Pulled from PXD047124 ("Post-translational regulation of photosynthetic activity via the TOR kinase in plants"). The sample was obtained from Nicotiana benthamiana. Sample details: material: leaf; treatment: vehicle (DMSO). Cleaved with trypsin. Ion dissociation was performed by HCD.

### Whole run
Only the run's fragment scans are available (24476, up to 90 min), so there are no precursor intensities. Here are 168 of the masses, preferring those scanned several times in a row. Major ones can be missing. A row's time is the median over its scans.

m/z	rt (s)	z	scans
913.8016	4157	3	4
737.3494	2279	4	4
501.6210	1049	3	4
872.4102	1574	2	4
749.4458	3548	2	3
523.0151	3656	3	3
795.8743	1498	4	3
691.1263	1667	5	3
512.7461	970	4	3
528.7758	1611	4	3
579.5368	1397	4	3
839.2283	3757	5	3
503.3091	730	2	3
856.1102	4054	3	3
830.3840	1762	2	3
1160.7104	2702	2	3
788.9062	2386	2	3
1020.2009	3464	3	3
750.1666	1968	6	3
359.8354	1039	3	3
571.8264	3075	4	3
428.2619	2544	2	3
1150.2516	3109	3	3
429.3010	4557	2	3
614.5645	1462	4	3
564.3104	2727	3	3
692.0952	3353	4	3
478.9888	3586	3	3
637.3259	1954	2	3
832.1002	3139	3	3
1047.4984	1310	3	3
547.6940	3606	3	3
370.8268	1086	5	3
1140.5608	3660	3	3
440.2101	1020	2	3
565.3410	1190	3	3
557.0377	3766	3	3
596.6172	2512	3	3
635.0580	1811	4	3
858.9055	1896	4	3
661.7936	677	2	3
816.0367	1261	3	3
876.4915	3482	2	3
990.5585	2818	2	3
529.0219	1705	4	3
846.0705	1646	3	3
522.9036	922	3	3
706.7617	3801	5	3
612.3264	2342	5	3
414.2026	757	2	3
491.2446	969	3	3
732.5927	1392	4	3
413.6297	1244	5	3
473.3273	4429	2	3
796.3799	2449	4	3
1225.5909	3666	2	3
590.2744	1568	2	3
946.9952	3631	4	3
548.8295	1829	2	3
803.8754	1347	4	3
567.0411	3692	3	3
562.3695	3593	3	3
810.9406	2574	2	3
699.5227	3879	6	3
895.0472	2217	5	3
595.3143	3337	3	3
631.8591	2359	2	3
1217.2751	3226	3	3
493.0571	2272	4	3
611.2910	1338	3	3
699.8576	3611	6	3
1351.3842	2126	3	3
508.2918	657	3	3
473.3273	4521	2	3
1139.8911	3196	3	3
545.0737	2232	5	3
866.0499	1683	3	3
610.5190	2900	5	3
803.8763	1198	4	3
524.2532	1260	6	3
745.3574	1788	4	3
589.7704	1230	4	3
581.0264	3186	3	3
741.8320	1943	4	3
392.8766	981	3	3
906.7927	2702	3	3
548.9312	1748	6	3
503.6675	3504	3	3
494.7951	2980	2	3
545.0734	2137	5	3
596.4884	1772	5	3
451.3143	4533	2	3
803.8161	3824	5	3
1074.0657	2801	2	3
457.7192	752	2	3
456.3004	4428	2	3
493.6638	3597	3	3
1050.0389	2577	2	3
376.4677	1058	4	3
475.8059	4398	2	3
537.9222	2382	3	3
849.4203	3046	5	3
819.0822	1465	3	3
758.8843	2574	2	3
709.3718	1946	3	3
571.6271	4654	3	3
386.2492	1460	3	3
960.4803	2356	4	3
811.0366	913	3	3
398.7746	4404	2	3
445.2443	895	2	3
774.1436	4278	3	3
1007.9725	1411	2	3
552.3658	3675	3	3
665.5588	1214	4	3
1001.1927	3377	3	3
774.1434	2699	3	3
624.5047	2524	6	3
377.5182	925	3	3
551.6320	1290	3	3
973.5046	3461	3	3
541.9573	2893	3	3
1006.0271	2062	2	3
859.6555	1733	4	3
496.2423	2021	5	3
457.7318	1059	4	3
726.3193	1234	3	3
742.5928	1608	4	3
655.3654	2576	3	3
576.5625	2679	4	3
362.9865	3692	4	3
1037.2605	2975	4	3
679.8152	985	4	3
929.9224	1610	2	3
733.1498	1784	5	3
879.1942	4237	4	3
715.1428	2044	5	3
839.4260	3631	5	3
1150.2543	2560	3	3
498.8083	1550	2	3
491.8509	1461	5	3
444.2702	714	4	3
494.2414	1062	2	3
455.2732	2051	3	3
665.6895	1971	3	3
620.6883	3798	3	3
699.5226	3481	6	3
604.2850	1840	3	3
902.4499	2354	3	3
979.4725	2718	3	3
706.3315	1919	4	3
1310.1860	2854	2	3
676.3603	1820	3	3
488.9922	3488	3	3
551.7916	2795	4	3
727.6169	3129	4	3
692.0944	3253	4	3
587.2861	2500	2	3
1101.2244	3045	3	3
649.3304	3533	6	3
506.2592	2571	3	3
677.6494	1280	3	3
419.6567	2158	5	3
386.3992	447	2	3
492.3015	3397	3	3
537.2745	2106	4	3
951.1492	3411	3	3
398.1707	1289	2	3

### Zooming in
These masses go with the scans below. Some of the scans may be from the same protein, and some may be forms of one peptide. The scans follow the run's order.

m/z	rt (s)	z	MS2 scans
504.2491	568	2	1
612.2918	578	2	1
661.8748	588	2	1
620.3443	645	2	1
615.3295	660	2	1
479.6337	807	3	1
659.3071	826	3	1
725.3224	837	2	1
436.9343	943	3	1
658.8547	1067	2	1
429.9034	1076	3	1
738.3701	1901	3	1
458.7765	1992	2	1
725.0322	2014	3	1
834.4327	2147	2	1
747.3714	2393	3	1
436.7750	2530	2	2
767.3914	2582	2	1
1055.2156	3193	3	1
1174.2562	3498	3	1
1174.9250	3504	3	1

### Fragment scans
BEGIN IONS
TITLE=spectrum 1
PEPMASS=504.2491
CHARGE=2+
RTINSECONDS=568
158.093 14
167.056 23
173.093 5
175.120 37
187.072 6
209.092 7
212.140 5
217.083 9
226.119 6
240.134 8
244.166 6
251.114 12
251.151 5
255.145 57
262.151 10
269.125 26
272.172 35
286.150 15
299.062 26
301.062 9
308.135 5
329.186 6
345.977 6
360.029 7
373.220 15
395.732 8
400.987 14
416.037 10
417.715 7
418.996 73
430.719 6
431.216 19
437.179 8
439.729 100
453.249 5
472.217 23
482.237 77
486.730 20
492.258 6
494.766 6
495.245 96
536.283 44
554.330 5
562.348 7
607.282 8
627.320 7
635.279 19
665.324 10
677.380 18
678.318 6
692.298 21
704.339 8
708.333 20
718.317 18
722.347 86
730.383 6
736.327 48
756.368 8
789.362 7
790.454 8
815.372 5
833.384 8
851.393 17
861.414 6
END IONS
Marked peaks:
175.120,y(1)
272.172,y(2)
373.220,y(3)
536.283,y(4)
665.324,y(5)
722.347,y(6)
439.729,y(7)(2+)
286.150,b(2)
472.217,b(4)
635.279,b(5)
736.327,b(6)
833.384,b(7)
158.093,y(1)-17
255.145,y(2)-17
704.339,y(6)-18
430.719,y(7)-18(2+)
431.216,y(7)-17(2+)
269.125,b(2)-17
718.317,b(6)-18
815.372,b(7)-18
607.282,a(5)
708.333,a(6)
495.245,parent-18(2+)
187.072,GE internal
Putative IDs:
1. ERGEYTPR (confident)
Protein: Uncharacterized protein LOC107776783 isoform X1 (LOC107776783, A0AC58SW38, Nicotiana tabacum)

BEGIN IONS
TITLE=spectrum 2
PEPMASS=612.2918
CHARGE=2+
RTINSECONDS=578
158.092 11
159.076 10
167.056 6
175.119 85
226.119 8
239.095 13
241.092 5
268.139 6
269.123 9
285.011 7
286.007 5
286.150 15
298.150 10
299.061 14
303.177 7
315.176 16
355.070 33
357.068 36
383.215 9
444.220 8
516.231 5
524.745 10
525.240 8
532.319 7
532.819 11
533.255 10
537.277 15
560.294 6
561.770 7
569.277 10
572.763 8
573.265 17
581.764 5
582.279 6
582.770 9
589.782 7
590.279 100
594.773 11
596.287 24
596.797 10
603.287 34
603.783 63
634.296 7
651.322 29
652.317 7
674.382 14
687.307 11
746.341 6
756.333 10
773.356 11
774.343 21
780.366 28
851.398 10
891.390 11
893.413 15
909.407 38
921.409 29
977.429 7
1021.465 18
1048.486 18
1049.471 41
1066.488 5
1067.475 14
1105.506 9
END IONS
Marked peaks:
175.119,y(1)
303.177,y(2)
537.277,y(4)
651.322,y(5)
780.366,y(6)
909.407,y(7)
533.255,y(8)(2+)
561.770,y(9)(2+)
159.076,b(2)
315.176,b(3)
444.220,b(4)
573.265,b(5)
687.307,b(6)
774.343,b(7)
921.409,b(8)
1049.471,b(9)
525.240,b(9)(2+)
158.092,y(1)-17
286.150,y(2)-17
634.296,y(5)-17
891.390,y(7)-18
1048.486,y(8)-17
524.745,y(8)-17(2+)
1105.506,y(9)-17
298.150,b(3)-17
756.333,b(7)-18
516.231,b(9)-18(2+)
746.341,a(7)
893.413,a(8)
1021.465,a(9)
603.287,parent-18(2+)
603.783,parent-17(2+)
Putative IDs:
1. TGREENSFQR (confident)
Protein: Uncharacterized protein LOC107776783 isoform X1 (LOC107776783, A0AC58SW38, Nicotiana tabacum)

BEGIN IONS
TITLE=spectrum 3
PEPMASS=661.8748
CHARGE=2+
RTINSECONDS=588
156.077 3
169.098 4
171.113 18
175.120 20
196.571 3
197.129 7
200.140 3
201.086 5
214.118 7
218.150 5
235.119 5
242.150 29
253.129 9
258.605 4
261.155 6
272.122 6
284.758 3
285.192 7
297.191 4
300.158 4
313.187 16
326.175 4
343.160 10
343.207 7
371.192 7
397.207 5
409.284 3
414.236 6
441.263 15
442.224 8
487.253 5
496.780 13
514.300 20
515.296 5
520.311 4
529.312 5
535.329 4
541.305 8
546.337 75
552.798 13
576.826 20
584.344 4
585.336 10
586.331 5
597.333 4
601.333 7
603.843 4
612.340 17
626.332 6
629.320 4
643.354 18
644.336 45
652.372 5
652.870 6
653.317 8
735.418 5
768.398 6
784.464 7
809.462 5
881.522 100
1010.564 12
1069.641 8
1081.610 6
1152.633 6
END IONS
Marked peaks:
218.150,y(2)
514.300,y(5)
585.336,y(6)
784.464,y(8)
881.522,y(9)
441.263,y(9)(2+)
1010.564,y(10)
1081.610,y(11)
541.305,y(11)(2+)
1152.633,y(12)
576.826,y(12)(2+)
612.340,y(13)(2+)
171.113,b(2)
242.150,b(3)
313.187,b(4)
200.140,y(2)-18
285.192,a(4)
652.870,parent-18(2+)
169.098,PA internal
201.086,AQ[+0.9840] internal
214.118,AAA internal
272.122,AAQ[+0.9840] internal
297.191,PAK internal
343.160,AAAQ[+0.9840] internal
Putative IDs:
1. VAAAQ[+0.9840]PAKAPQAAK (confident)
Protein: Uncharacterized protein LOC107776783 isoform X1 (LOC107776783, A0AC58SW38, Nicotiana tabacum)

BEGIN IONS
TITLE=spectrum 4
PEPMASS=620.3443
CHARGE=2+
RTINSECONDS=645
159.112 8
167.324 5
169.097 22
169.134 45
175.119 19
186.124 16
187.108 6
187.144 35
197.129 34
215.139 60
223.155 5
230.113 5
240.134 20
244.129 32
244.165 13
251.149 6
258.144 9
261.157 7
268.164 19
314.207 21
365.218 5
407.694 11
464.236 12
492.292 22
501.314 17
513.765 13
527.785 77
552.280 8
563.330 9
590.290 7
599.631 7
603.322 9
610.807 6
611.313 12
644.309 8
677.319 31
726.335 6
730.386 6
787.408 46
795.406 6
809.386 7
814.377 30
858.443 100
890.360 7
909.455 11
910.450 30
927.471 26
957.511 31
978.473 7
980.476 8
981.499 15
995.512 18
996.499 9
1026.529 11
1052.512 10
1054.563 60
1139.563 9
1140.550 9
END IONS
Marked peaks:
175.119,y(1)
501.314,y(5)
730.386,y(7)
787.408,y(8)
858.443,y(9)
957.511,y(10)
1054.563,y(11)
527.785,y(11)(2+)
186.124,b(2)
169.097,b(2)-17
365.218,b(4)-17
492.292,b(6)-18
268.164,PVA internal
Putative IDs:
1. GKPVAGNDVGAVR (confident)
Protein: U4/U6.U5 small nuclear ribonucleoprotein 27 kDa protein (LOC104240818, A0A1U7XPM7, Nicotiana sylvestris)
Apparently also in the isolation window: VSAANSRPPNPQ/2 at m/z 619.32, with b(2) 187.108, y(2) 244.129, b(3) 258.144, y(5) 552.280, y(7) 795.406, y(8) 909.455

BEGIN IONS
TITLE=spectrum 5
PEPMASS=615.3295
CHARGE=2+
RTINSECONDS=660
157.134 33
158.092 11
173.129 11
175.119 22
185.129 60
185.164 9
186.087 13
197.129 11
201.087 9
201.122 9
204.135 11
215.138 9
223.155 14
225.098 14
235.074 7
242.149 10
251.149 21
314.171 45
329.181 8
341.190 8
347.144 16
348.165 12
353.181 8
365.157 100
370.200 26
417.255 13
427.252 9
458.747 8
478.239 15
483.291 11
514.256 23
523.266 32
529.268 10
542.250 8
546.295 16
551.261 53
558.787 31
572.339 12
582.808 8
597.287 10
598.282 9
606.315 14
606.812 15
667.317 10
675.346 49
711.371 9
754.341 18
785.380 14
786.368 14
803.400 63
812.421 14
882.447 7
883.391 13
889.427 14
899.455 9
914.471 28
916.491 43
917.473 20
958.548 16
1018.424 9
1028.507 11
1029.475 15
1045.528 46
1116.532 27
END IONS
Marked peaks:
417.255,y(3)
546.295,y(4)
675.346,y(5)
803.400,y(6)
916.491,y(7)
458.747,y(7)(2+)
1045.528,y(8)
523.266,y(8)(2+)
558.787,y(9)(2+)
185.129,b(2)
314.171,b(3)
427.252,b(4)
529.268,y(4)-17
785.380,y(6)-18
786.368,y(6)-17
899.455,y(7)-17
1028.507,y(8)-17
514.256,y(8)-18(2+)
157.134,a(2)
606.315,parent-18(2+)
606.812,parent-17(2+)
201.087,AE internal
242.149,LQ internal
Putative IDs:
1. LAELQEERNK (confident)
Protein: RNA-binding protein Luc7-like 2 isoform X1 (LOC104233701, A0A1U7X6Y9, Nicotiana sylvestris)

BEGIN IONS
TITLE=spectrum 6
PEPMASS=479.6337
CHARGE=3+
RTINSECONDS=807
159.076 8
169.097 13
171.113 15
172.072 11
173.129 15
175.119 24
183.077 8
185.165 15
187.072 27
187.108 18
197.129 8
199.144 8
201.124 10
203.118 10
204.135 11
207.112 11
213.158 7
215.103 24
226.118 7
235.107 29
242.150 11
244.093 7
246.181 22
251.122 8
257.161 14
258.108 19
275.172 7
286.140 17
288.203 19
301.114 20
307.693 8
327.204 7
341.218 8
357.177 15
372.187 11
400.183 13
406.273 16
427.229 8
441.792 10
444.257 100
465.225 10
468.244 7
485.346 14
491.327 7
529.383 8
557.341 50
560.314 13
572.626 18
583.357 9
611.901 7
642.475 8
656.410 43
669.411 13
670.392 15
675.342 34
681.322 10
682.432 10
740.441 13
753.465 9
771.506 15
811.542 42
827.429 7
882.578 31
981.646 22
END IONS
Marked peaks:
485.346,y(4)
811.542,y(7)
406.273,y(7)(2+)
882.578,y(8)
441.792,y(8)(2+)
981.646,y(9)
491.327,y(9)(2+)
611.901,y(12)(2+)
669.411,y(13)(2+)
215.103,b(2)
286.140,b(3)
357.177,b(4)
187.108,a(2)
242.150,AAV internal
258.108,DAA internal
327.204,PTK internal
341.218,AAVV internal
Putative IDs:
1. VDAAVVAPTKPLKK (confident)
Protein: Uncharacterized protein LOC107776783 isoform X1 (LOC107776783, A0AC58SW38, Nicotiana tabacum)

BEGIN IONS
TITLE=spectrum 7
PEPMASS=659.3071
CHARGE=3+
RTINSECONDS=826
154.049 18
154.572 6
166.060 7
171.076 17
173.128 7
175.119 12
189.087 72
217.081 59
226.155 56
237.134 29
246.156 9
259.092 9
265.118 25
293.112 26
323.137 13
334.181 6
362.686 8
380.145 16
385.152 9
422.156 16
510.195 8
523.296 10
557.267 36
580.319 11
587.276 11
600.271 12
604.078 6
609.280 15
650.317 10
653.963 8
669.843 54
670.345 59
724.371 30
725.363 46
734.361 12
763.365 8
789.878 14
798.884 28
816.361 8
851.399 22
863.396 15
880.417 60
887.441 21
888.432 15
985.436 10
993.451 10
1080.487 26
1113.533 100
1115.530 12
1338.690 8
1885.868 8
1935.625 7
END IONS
Marked peaks:
523.296,y(4)
580.319,y(5)
334.181,y(6)(2+)
724.371,y(7)
362.686,y(7)(2+)
887.441,y(8)
1113.533,y(10)
557.267,y(10)(2+)
1338.690,y(12)
669.843,y(12)(2+)
734.361,y(13)(2+)
798.884,y(14)(2+)
880.417,y(15)(2+)
587.276,y(15)(3+)
217.081,b(2)
380.145,b(3)
650.317,y(6)-17
725.363,y(13)-18(2+)
789.878,y(14)-18(2+)
189.087,a(2)
226.155,PK internal
259.092,EE internal
265.118,EY-28 internal
293.112,EY internal
422.156,EYE internal
670.345,y(12)(2+) M+1
Putative IDs:
1. SEYEEPKPEYGSGYGRK (confident)
Protein: Uncharacterized protein At5g39570 (LOC104230621, A0A1U7X5M6, Nicotiana sylvestris)

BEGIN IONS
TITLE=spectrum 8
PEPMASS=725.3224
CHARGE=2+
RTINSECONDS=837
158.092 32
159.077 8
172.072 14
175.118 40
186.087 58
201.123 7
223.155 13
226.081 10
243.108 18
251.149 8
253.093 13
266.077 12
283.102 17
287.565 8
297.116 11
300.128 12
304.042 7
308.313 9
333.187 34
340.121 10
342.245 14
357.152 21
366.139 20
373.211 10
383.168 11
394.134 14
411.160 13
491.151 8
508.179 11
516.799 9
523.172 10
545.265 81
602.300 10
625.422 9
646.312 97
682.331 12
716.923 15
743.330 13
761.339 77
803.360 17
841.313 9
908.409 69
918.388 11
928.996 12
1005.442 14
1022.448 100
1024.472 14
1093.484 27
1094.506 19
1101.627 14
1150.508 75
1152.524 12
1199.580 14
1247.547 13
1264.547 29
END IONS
Marked peaks:
175.118,y(1)
333.187,y(3)
545.265,y(5)
646.312,y(6)
761.339,y(7)
908.409,y(8)
1022.448,y(9)
1093.484,y(10)
1150.508,y(11)
1264.547,y(12)
186.087,b(2)
300.128,b(3)
357.152,b(4)
743.330,y(7)-18
283.102,b(3)-17
340.121,b(4)-17
411.160,b(5)-17
158.092,a(2)
159.077,SA internal
172.072,NG internal
243.108,ANG internal
Putative IDs:
1. NANGANFDTPDSAR (confident)
Protein: UDP-N-acetylglucosamine diphosphorylase 1 (LOC104222819, A0A1U7WDY7, Nicotiana sylvestris)

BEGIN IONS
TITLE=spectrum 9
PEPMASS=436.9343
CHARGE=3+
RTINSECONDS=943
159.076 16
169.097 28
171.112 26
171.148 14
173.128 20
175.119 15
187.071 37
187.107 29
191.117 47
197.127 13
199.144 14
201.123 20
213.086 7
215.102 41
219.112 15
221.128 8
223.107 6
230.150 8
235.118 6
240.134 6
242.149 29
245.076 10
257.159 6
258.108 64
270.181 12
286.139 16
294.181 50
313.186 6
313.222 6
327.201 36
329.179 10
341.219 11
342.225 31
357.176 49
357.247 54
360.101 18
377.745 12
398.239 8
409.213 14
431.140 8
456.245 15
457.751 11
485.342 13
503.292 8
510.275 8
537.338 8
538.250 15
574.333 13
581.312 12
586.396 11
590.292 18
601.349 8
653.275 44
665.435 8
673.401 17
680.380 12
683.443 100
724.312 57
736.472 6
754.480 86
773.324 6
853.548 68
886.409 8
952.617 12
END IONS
Compared with scan 6, this peptide measures about 128.10 Da lighter. Recurring here: that scan's b(2), b(3) and b(4). Moved by the same mass, divided by the ion's charge: scan 6's y(4) to 357.247 (y(3) here), y(7) to 683.443 (y(6) here), y(7)(2+) to 342.225 (y(6)(2+) here), y(8) to 754.480 (y(7) here), y(8)(2+) to 377.745 (y(7)(2+) here).
Marked peaks:
357.247,y(3)
485.342,y(4)
586.396,y(5)
683.443,y(6)
342.225,y(6)(2+)
754.480,y(7)
377.745,y(7)(2+)
853.548,y(8)
952.617,y(9)
215.102,b(2)
286.139,b(3)
357.176,b(4)
456.245,b(5)
665.435,y(6)-18
736.472,y(7)-18
187.107,a(2)
329.179,a(4)
242.149,AAV internal
258.108,DAA internal
270.181,AVV internal
327.201,PTK internal
341.219,AAVV internal
398.239,APTK internal
537.338,PTKPL internal
Putative IDs:
1. VDAAVVAPTKPLK (confident)
Protein: Uncharacterized protein LOC107776783 isoform X1 (LOC107776783, A0AC58SW38, Nicotiana tabacum)

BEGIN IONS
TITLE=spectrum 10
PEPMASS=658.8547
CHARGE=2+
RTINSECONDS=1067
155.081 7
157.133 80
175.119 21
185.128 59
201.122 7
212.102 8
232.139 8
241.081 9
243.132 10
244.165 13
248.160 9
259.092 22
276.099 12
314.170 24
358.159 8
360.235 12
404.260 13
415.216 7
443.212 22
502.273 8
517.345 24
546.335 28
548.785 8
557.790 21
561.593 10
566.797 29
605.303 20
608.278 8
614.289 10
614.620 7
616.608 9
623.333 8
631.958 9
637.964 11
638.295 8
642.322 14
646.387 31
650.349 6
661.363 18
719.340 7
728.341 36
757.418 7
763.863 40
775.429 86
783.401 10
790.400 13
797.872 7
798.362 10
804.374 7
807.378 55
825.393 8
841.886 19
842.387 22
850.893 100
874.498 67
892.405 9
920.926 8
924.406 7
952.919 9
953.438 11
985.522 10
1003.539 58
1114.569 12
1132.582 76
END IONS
Marked peaks:
248.160,y(2)
404.260,y(3)
517.345,y(4)
646.387,y(5)
775.429,y(6)
874.498,y(7)
1003.539,y(8)
502.273,y(8)(2+)
1132.582,y(9)
566.797,y(9)(2+)
623.333,y(10)(2+)
185.128,b(2)
314.170,b(3)
443.212,b(4)
757.418,y(6)-18
985.522,y(8)-18
1114.569,y(9)-18
557.790,y(9)-18(2+)
157.133,a(2)
415.216,a(4)
241.081,EE-18 internal
243.132,LE internal
259.092,EE internal
358.159,EEV internal
Putative IDs:
1. ALEEVEELRTK (confident)
Protein: RNA-binding protein Luc7-like 2 isoform X1 (LOC104233701, A0A1U7X6Y9, Nicotiana sylvestris)

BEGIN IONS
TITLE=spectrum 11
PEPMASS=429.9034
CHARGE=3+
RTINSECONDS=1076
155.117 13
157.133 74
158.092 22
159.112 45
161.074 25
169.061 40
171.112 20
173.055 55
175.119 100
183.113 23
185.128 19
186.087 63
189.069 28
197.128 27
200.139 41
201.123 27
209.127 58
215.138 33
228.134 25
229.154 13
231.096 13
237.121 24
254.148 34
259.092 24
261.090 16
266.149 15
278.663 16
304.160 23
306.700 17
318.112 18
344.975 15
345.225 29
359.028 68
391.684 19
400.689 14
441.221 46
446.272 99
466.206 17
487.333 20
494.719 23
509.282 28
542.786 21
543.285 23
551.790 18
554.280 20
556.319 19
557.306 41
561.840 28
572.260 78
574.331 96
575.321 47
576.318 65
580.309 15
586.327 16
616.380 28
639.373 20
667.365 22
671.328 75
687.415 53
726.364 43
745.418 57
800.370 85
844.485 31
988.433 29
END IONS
Marked peaks:
487.333,y(4)
616.380,y(5)
745.418,y(6)
844.485,y(7)
551.790,y(9)(2+)
185.128,b(2)
671.328,b(6)
800.370,b(7)
200.139,y(2)-18
201.123,y(2)-17
542.786,y(9)-18(2+)
543.285,y(9)-17(2+)
157.133,a(2)
Putative IDs:
1. ALEEVEELRAK selected as M+1 (confident)
Protein: a variant or close relative of RNA-binding protein Luc7-like 2 isoform X1 (LOC104233701, A0A1U7X6Y9, Nicotiana sylvestris)

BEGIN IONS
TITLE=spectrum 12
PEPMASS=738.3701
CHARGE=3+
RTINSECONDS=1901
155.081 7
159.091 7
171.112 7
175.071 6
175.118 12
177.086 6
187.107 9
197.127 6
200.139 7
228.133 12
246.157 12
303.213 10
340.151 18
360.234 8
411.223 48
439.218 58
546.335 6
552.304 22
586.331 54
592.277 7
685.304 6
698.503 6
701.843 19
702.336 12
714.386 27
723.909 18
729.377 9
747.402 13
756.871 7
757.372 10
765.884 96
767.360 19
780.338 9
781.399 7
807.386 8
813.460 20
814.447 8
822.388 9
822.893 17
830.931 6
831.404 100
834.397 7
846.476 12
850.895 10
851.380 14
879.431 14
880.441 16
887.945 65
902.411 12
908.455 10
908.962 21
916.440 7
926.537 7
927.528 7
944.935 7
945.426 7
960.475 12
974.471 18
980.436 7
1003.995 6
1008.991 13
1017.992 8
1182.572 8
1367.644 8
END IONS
Marked peaks:
303.213,y(2)
747.402,y(6)
846.476,y(7)
701.843,y(12)(2+)
765.884,y(14)(2+)
831.404,y(15)(2+)
887.945,y(16)(2+)
340.151,b(3)
439.218,b(4)
552.304,b(5)
1367.644,b(13)
729.377,y(6)-18
756.871,y(14)-18(2+)
757.372,y(14)-17(2+)
822.388,y(15)-18(2+)
822.893,y(15)-17(2+)
879.431,y(16)-17(2+)
197.127,a(2)
411.223,a(4)
Putative IDs:
1. [-17.0265]-QLDVLMGANRNGDVTEVDRK (probable)
Protein: RNA-binding protein Luc7-like 2 isoform X1 (LOC104233701, A0A1U7X6Y9, Nicotiana sylvestris)

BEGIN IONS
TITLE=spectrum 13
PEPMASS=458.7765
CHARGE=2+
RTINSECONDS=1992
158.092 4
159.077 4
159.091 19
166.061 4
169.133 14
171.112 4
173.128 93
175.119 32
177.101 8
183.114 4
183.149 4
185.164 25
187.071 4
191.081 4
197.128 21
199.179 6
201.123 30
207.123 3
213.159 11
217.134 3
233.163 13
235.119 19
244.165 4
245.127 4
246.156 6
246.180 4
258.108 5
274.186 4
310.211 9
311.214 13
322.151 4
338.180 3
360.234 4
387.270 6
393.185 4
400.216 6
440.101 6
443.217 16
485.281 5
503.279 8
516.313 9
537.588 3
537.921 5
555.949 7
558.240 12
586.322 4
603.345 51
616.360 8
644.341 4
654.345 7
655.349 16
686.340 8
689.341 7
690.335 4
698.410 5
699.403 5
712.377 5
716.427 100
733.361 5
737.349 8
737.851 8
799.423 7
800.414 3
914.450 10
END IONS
Marked peaks:
175.119,y(1)
274.186,y(2)
387.270,y(3)
603.345,y(5)
716.427,y(6)
201.123,b(2)
158.092,y(1)-17
586.322,y(5)-17
698.410,y(6)-18
699.403,y(6)-17
183.114,b(2)-18
173.128,a(2)
Putative IDs:
1. SILDTIVR (likely)
Protein: BTB/POZ domain-containing protein NPY2-like (LOC104225956, A0A1U7WPF1, Nicotiana sylvestris), if the peptide is right
Apparently also in the isolation window: VLVTGLPHSASWQDLKDHMR/5 at m/z 458.84, with b(2) 213.159, y(3) 443.217, y(4) 558.240, y(5) 686.340, y(6) 799.423, y(7) 914.450

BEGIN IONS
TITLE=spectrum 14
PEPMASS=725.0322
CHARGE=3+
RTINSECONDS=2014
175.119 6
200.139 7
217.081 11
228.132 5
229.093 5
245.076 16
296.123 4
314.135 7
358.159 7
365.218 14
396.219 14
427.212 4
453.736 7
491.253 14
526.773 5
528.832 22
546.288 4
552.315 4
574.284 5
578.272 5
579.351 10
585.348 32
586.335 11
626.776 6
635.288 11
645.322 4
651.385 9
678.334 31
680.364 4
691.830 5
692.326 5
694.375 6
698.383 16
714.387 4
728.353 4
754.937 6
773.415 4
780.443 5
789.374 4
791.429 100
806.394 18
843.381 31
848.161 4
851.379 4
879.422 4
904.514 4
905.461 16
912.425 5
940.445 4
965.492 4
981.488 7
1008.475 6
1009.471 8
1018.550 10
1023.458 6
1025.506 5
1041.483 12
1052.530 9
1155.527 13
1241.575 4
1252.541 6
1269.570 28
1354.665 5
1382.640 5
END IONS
Marked peaks:
365.218,y(3)
579.351,y(5)
694.375,y(6)
791.429,y(7)
396.219,y(7)(2+)
904.514,y(8)
1018.550,y(9)
245.076,b(2)
358.159,b(3)
728.353,b(6)
843.381,b(7)
940.445,b(8)
1041.483,b(9)
1155.527,b(10)
578.272,b(10)(2+)
1269.570,b(11)
635.288,b(11)(2+)
1382.640,b(12)
691.830,b(12)(2+)
200.139,y(2)-18
773.415,y(7)-18
1252.541,b(11)-17
626.776,b(11)-17(2+)
217.081,a(2)
1241.575,a(11)
1354.665,a(12)
228.132,NI internal
229.093,NN internal
296.123,DPT-18 internal
314.135,DPT internal
574.284,PDTIF internal
645.322,PDTIFA internal
692.326,b(12)(2+) M+1
Putative IDs:
1. DEIVRDDPTNNIPDTIFAK (confident)
Protein: phenylalanine--tRNA ligase (LOC107817853, A0A1S4CDK2, Nicotiana tabacum)

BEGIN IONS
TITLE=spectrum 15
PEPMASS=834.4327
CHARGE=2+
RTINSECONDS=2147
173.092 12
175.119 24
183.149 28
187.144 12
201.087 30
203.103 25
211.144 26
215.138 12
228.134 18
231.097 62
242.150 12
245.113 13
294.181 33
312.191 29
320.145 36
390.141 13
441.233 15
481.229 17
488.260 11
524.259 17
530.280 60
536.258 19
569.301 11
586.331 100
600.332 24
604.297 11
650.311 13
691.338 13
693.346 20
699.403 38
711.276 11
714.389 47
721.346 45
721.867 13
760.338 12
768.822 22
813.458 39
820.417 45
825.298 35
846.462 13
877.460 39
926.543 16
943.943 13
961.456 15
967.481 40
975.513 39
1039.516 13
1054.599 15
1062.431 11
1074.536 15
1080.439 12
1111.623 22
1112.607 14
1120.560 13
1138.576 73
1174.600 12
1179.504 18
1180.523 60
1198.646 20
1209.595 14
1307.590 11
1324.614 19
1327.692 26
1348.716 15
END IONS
Marked peaks:
320.145,y(3)
530.280,y(5)
693.346,y(6)
600.332,b(6)
699.403,b(7)
846.462,b(8)
975.513,b(9)
488.260,b(9)(2+)
1138.576,b(10)
1348.716,b(12)
201.087,y(2)-18
1120.560,b(10)-18
294.181,PIT-18 internal
312.191,PIT internal
441.233,PITE internal
Putative IDs:
1. LSGKDVVFEYPITEA (probable)
Protein: 40S ribosomal protein S7 (LOC104233039, A0A1U7XDX1, Nicotiana sylvestris)

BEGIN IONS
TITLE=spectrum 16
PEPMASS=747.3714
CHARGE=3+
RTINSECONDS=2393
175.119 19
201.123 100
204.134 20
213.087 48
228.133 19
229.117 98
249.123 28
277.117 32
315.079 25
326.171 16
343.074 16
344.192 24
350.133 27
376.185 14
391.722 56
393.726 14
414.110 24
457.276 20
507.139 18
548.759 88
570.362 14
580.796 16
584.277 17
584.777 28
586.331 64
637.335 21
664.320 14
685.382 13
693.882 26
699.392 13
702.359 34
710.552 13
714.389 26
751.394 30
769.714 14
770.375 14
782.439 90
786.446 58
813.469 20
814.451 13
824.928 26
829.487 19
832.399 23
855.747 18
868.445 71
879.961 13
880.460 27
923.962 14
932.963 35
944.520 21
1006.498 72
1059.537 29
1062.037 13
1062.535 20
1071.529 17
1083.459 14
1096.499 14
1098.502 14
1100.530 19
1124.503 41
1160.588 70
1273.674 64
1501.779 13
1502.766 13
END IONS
Marked peaks:
829.487,y(7)
944.520,y(8)
1059.537,y(9)
1160.588,y(10)
580.796,y(10)(2+)
1273.674,y(11)
637.335,y(11)(2+)
693.882,y(12)(2+)
1501.779,y(13)
751.394,y(13)(2+)
824.928,y(14)(2+)
868.445,y(15)(2+)
932.963,y(16)(2+)
1006.498,y(17)(2+)
229.117,b(2)
376.185,b(3)
923.962,y(16)-18(2+)
201.123,a(2)
249.123,EF-28 internal
277.117,EF internal
350.133,SFD internal
Putative IDs:
1. VEFESFDILTDDEVRQGLK (confident)
Protein: Monothiol glutaredoxin-S17 (LOC104221121, A0A1U7VZM4, Nicotiana sylvestris)

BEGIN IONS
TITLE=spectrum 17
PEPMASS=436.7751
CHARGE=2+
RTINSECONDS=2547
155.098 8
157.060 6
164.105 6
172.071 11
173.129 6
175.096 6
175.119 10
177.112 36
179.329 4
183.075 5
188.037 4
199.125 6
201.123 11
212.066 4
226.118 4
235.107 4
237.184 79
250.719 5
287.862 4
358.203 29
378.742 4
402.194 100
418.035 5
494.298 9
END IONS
Marked peaks: no ion series assigned
Putative IDs: none found

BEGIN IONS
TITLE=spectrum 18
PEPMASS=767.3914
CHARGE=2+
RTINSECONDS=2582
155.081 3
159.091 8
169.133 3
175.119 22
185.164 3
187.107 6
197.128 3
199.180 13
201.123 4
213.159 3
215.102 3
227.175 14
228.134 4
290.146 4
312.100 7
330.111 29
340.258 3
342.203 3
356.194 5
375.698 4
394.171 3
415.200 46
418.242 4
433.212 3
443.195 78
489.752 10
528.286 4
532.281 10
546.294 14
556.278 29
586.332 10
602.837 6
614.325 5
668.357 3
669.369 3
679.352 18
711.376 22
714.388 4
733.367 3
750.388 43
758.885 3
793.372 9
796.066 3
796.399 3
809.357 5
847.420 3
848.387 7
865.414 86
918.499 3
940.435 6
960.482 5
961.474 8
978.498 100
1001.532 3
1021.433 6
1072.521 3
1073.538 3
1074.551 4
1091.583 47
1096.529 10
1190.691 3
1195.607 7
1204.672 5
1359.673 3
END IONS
Marked peaks:
175.119,y(1)
290.146,y(2)
418.242,y(3)
532.281,y(4)
679.352,y(5)
750.388,y(6)
375.698,y(6)(2+)
865.414,y(7)
433.212,y(7)(2+)
978.498,y(8)
489.752,y(8)(2+)
1091.583,y(9)
546.294,y(9)(2+)
1204.672,y(10)
602.837,y(10)(2+)
668.357,y(11)(2+)
330.111,b(3)
443.195,b(4)
556.278,b(5)
669.369,b(6)
733.367,y(6)-17
848.387,y(7)-17
960.482,y(8)-18
961.474,y(8)-17
1074.551,y(9)-17
312.100,b(3)-18
415.200,a(4)
528.286,a(5)
199.180,LL-28 internal
227.175,LL internal
340.258,LLL internal
342.203,LLD internal
Putative IDs:
1. [-17.0265]-QSMLLLDAFNKDR (confident)
Protein: RNA-binding protein Luc7-like 2 isoform X1 (LOC104233701, A0A1U7X6Y9, Nicotiana sylvestris)

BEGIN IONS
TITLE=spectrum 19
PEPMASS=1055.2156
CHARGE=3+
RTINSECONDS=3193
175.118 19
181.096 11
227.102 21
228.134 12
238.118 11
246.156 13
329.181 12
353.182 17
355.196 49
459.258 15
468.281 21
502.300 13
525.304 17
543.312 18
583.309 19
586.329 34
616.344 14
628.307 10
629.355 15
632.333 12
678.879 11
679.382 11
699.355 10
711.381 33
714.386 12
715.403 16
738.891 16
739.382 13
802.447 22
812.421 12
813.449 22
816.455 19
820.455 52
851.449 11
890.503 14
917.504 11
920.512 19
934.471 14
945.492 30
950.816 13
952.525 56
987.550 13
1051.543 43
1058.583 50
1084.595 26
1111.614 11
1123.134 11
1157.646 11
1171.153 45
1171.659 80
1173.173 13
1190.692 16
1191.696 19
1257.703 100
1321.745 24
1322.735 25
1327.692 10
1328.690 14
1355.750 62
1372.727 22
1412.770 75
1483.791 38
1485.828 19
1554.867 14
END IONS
Marked peaks:
175.118,y(1)
246.156,y(2)
616.344,y(5)
715.403,y(6)
816.455,y(7)
945.492,y(8)
1058.583,y(9)
1157.646,y(10)
1355.750,y(12)
1412.770,y(13)
1483.791,y(14)
1554.867,y(15)
329.181,b(4)
543.312,b(6)
812.421,b(9)
1051.543,b(12)
525.304,b(6)-18
679.382,b(8)-18
355.196,GPTV internal
Putative IDs:
1. IAGSITPGDPAAPASLGMAAGPTVLETVQELAR selected as M+2 (probable)
Protein: Monothiol glutaredoxin-S17 (LOC104221121, A0A1U7VZM4, Nicotiana sylvestris)

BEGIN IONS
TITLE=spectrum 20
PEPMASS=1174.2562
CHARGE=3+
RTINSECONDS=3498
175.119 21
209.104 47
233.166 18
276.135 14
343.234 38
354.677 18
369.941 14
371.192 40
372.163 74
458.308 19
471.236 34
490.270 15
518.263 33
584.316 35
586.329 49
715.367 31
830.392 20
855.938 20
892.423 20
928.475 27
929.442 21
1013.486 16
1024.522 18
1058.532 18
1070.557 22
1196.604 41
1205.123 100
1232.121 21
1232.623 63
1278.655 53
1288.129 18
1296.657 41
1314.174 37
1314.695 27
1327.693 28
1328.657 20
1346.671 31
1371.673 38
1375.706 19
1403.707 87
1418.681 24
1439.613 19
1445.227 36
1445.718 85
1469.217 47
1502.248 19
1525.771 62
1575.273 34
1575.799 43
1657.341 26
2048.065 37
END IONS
Marked peaks:
343.234,y(3)
2048.065,y(18)
1205.123,y(21)(2+)
1278.655,y(22)(2+)
1314.174,y(23)(2+)
1445.227,y(25)(2+)
1575.273,y(27)(2+)
371.192,b(3)
518.263,b(4)
1371.673,b(11)
1196.604,y(21)-17(2+)
490.270,a(4)
1445.718,y(25)(2+) M+1
Putative IDs:
1. LEQFIFDAFPYTPSTALFEVVREEEFAPVK selected as M+1 (probable)
Protein: UDP-N-acetylglucosamine diphosphorylase 1 (LOC104222819, A0A1U7WDY7, Nicotiana sylvestris)

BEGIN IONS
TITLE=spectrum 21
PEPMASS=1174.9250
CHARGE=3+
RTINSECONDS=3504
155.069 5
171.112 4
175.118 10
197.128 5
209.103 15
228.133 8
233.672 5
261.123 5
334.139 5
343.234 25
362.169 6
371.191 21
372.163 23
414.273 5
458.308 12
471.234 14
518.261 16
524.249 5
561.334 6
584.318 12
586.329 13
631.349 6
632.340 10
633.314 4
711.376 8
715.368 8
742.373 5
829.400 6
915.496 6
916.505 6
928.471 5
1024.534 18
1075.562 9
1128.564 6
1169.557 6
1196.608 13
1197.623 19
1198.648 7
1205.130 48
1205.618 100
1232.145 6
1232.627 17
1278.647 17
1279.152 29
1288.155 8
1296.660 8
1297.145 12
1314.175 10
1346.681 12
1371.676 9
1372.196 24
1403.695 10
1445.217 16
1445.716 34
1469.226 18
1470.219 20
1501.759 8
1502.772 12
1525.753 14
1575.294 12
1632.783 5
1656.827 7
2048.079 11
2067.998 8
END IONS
Marked peaks:
343.234,y(3)
414.273,y(4)
561.334,y(5)
2048.079,y(18)
1024.534,y(18)(2+)
1205.130,y(21)(2+)
1278.647,y(22)(2+)
1314.175,y(23)(2+)
1445.217,y(25)(2+)
1501.759,y(26)(2+)
1575.294,y(27)(2+)
371.191,b(3)
518.261,b(4)
631.349,b(5)
1371.676,b(11)
1656.827,b(14)
1196.608,y(21)-17(2+)
334.139,FDA internal
362.169,PYT internal
1279.152,y(22)(2+) M+1
1445.716,y(25)(2+) M+1
Putative IDs:
1. LEQFIFDAFPYTPSTALFEVVREEEFAPVK selected as M+3 (probable)
Protein: UDP-N-acetylglucosamine diphosphorylase 1 (LOC104222819, A0A1U7WDY7, Nicotiana sylvestris)

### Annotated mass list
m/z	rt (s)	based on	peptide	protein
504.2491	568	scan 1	ERGEYTPR	Uncharacterized protein LOC107776783 isoform X1 (A0AC58SW38)
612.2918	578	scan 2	TGREENSFQR	Uncharacterized protein LOC107776783 isoform X1 (A0AC58SW38)
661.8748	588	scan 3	VAAAQ[+0.9840]PAKAPQAAK	Uncharacterized protein LOC107776783 isoform X1 (A0AC58SW38)
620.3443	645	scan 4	GKPVAGNDVGAVR	U4/U6.U5 small nuclear ribonucleoprotein 27 kDa protein (A0A1U7XPM7)
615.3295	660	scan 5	LAELQEERNK	RNA-binding protein Luc7-like 2 isoform X1 (A0A1U7X6Y9)
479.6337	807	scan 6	VDAAVVAPTKPLKK	Uncharacterized protein LOC107776783 isoform X1 (A0AC58SW38)
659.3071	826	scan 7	SEYEEPKPEYGSGYGRK	Uncharacterized protein At5g39570 (A0A1U7X5M6)
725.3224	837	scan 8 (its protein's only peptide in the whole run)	NANGANFDTPDSAR	UDP-N-acetylglucosamine diphosphorylase 1 (A0A1U7WDY7) (rests on one peptide)
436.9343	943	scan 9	VDAAVVAPTKPLK	Uncharacterized protein LOC107776783 isoform X1 (A0AC58SW38)
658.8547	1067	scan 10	ALEEVEELRTK	RNA-binding protein Luc7-like 2 isoform X1 (A0A1U7X6Y9)
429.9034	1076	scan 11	ALEEVEELRAK selected as M+1	a variant or close relative of RNA-binding protein Luc7-like 2 isoform X1 (A0A1U7X6Y9)
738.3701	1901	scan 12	[-17.0265]-QLDVLMGANRNGDVTEVDRK	RNA-binding protein Luc7-like 2 isoform X1 (A0A1U7X6Y9)
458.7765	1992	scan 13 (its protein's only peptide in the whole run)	SILDTIVR (uncertain)	BTB/POZ domain-containing protein NPY2-like (A0A1U7WPF1), if the peptide is right (rests on one peptide)
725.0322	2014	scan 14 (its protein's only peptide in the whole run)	DEIVRDDPTNNIPDTIFAK	phenylalanine--tRNA ligase (A0A1S4CDK2) (rests on one peptide)
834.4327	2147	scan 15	LSGKDVVFEYPITEA	40S ribosomal protein S7 (A0A1U7XDX1)
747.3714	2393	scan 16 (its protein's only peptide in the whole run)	VEFESFDILTDDEVRQGLK	Monothiol glutaredoxin-S17 (A0A1U7VZM4) (rests on one peptide)
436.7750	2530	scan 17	unlabelled	-
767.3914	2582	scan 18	[-17.0265]-QSMLLLDAFNKDR	RNA-binding protein Luc7-like 2 isoform X1 (A0A1U7X6Y9)
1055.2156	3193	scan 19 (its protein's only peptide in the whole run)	IAGSITPGDPAAPASLGMAAGPTVLETVQELAR selected as M+2	Monothiol glutaredoxin-S17 (A0A1U7VZM4) (rests on one peptide)
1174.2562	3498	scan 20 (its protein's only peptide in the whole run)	LEQFIFDAFPYTPSTALFEVVREEEFAPVK selected as M+1	UDP-N-acetylglucosamine diphosphorylase 1 (A0A1U7WDY7) (rests on one peptide)
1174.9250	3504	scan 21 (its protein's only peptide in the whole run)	LEQFIFDAFPYTPSTALFEVVREEEFAPVK selected as M+3	UDP-N-acetylglucosamine diphosphorylase 1 (A0A1U7WDY7) (rests on one peptide)

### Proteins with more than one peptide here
- Scans 1, 2, 3, 6 and 9: 5 peptides of Uncharacterized protein LOC107776783 isoform X1 (LOC107776783, A0AC58SW38, Nicotiana tabacum). These scans cover residues 12-25, 226-239 and 439-456 of its 638 residues.
- Scans 5, 10, 11, 12 and 18: 5 peptides of RNA-binding protein Luc7-like 2 isoform X1 (LOC104233701, A0A1U7X6Y9, Nicotiana sylvestris) or of its close relatives.
- Scans 8, 20 and 21: 2 peptides of UDP-N-acetylglucosamine diphosphorylase 1 (LOC104222819, A0A1U7WDY7, Nicotiana sylvestris). These scans cover residues 389-432 of its 491 residues.
- Scans 16 and 19: 2 peptides of Monothiol glutaredoxin-S17 (LOC104221121, A0A1U7VZM4, Nicotiana sylvestris). These scans cover residues 108-140 and 320-338 of its 484 residues.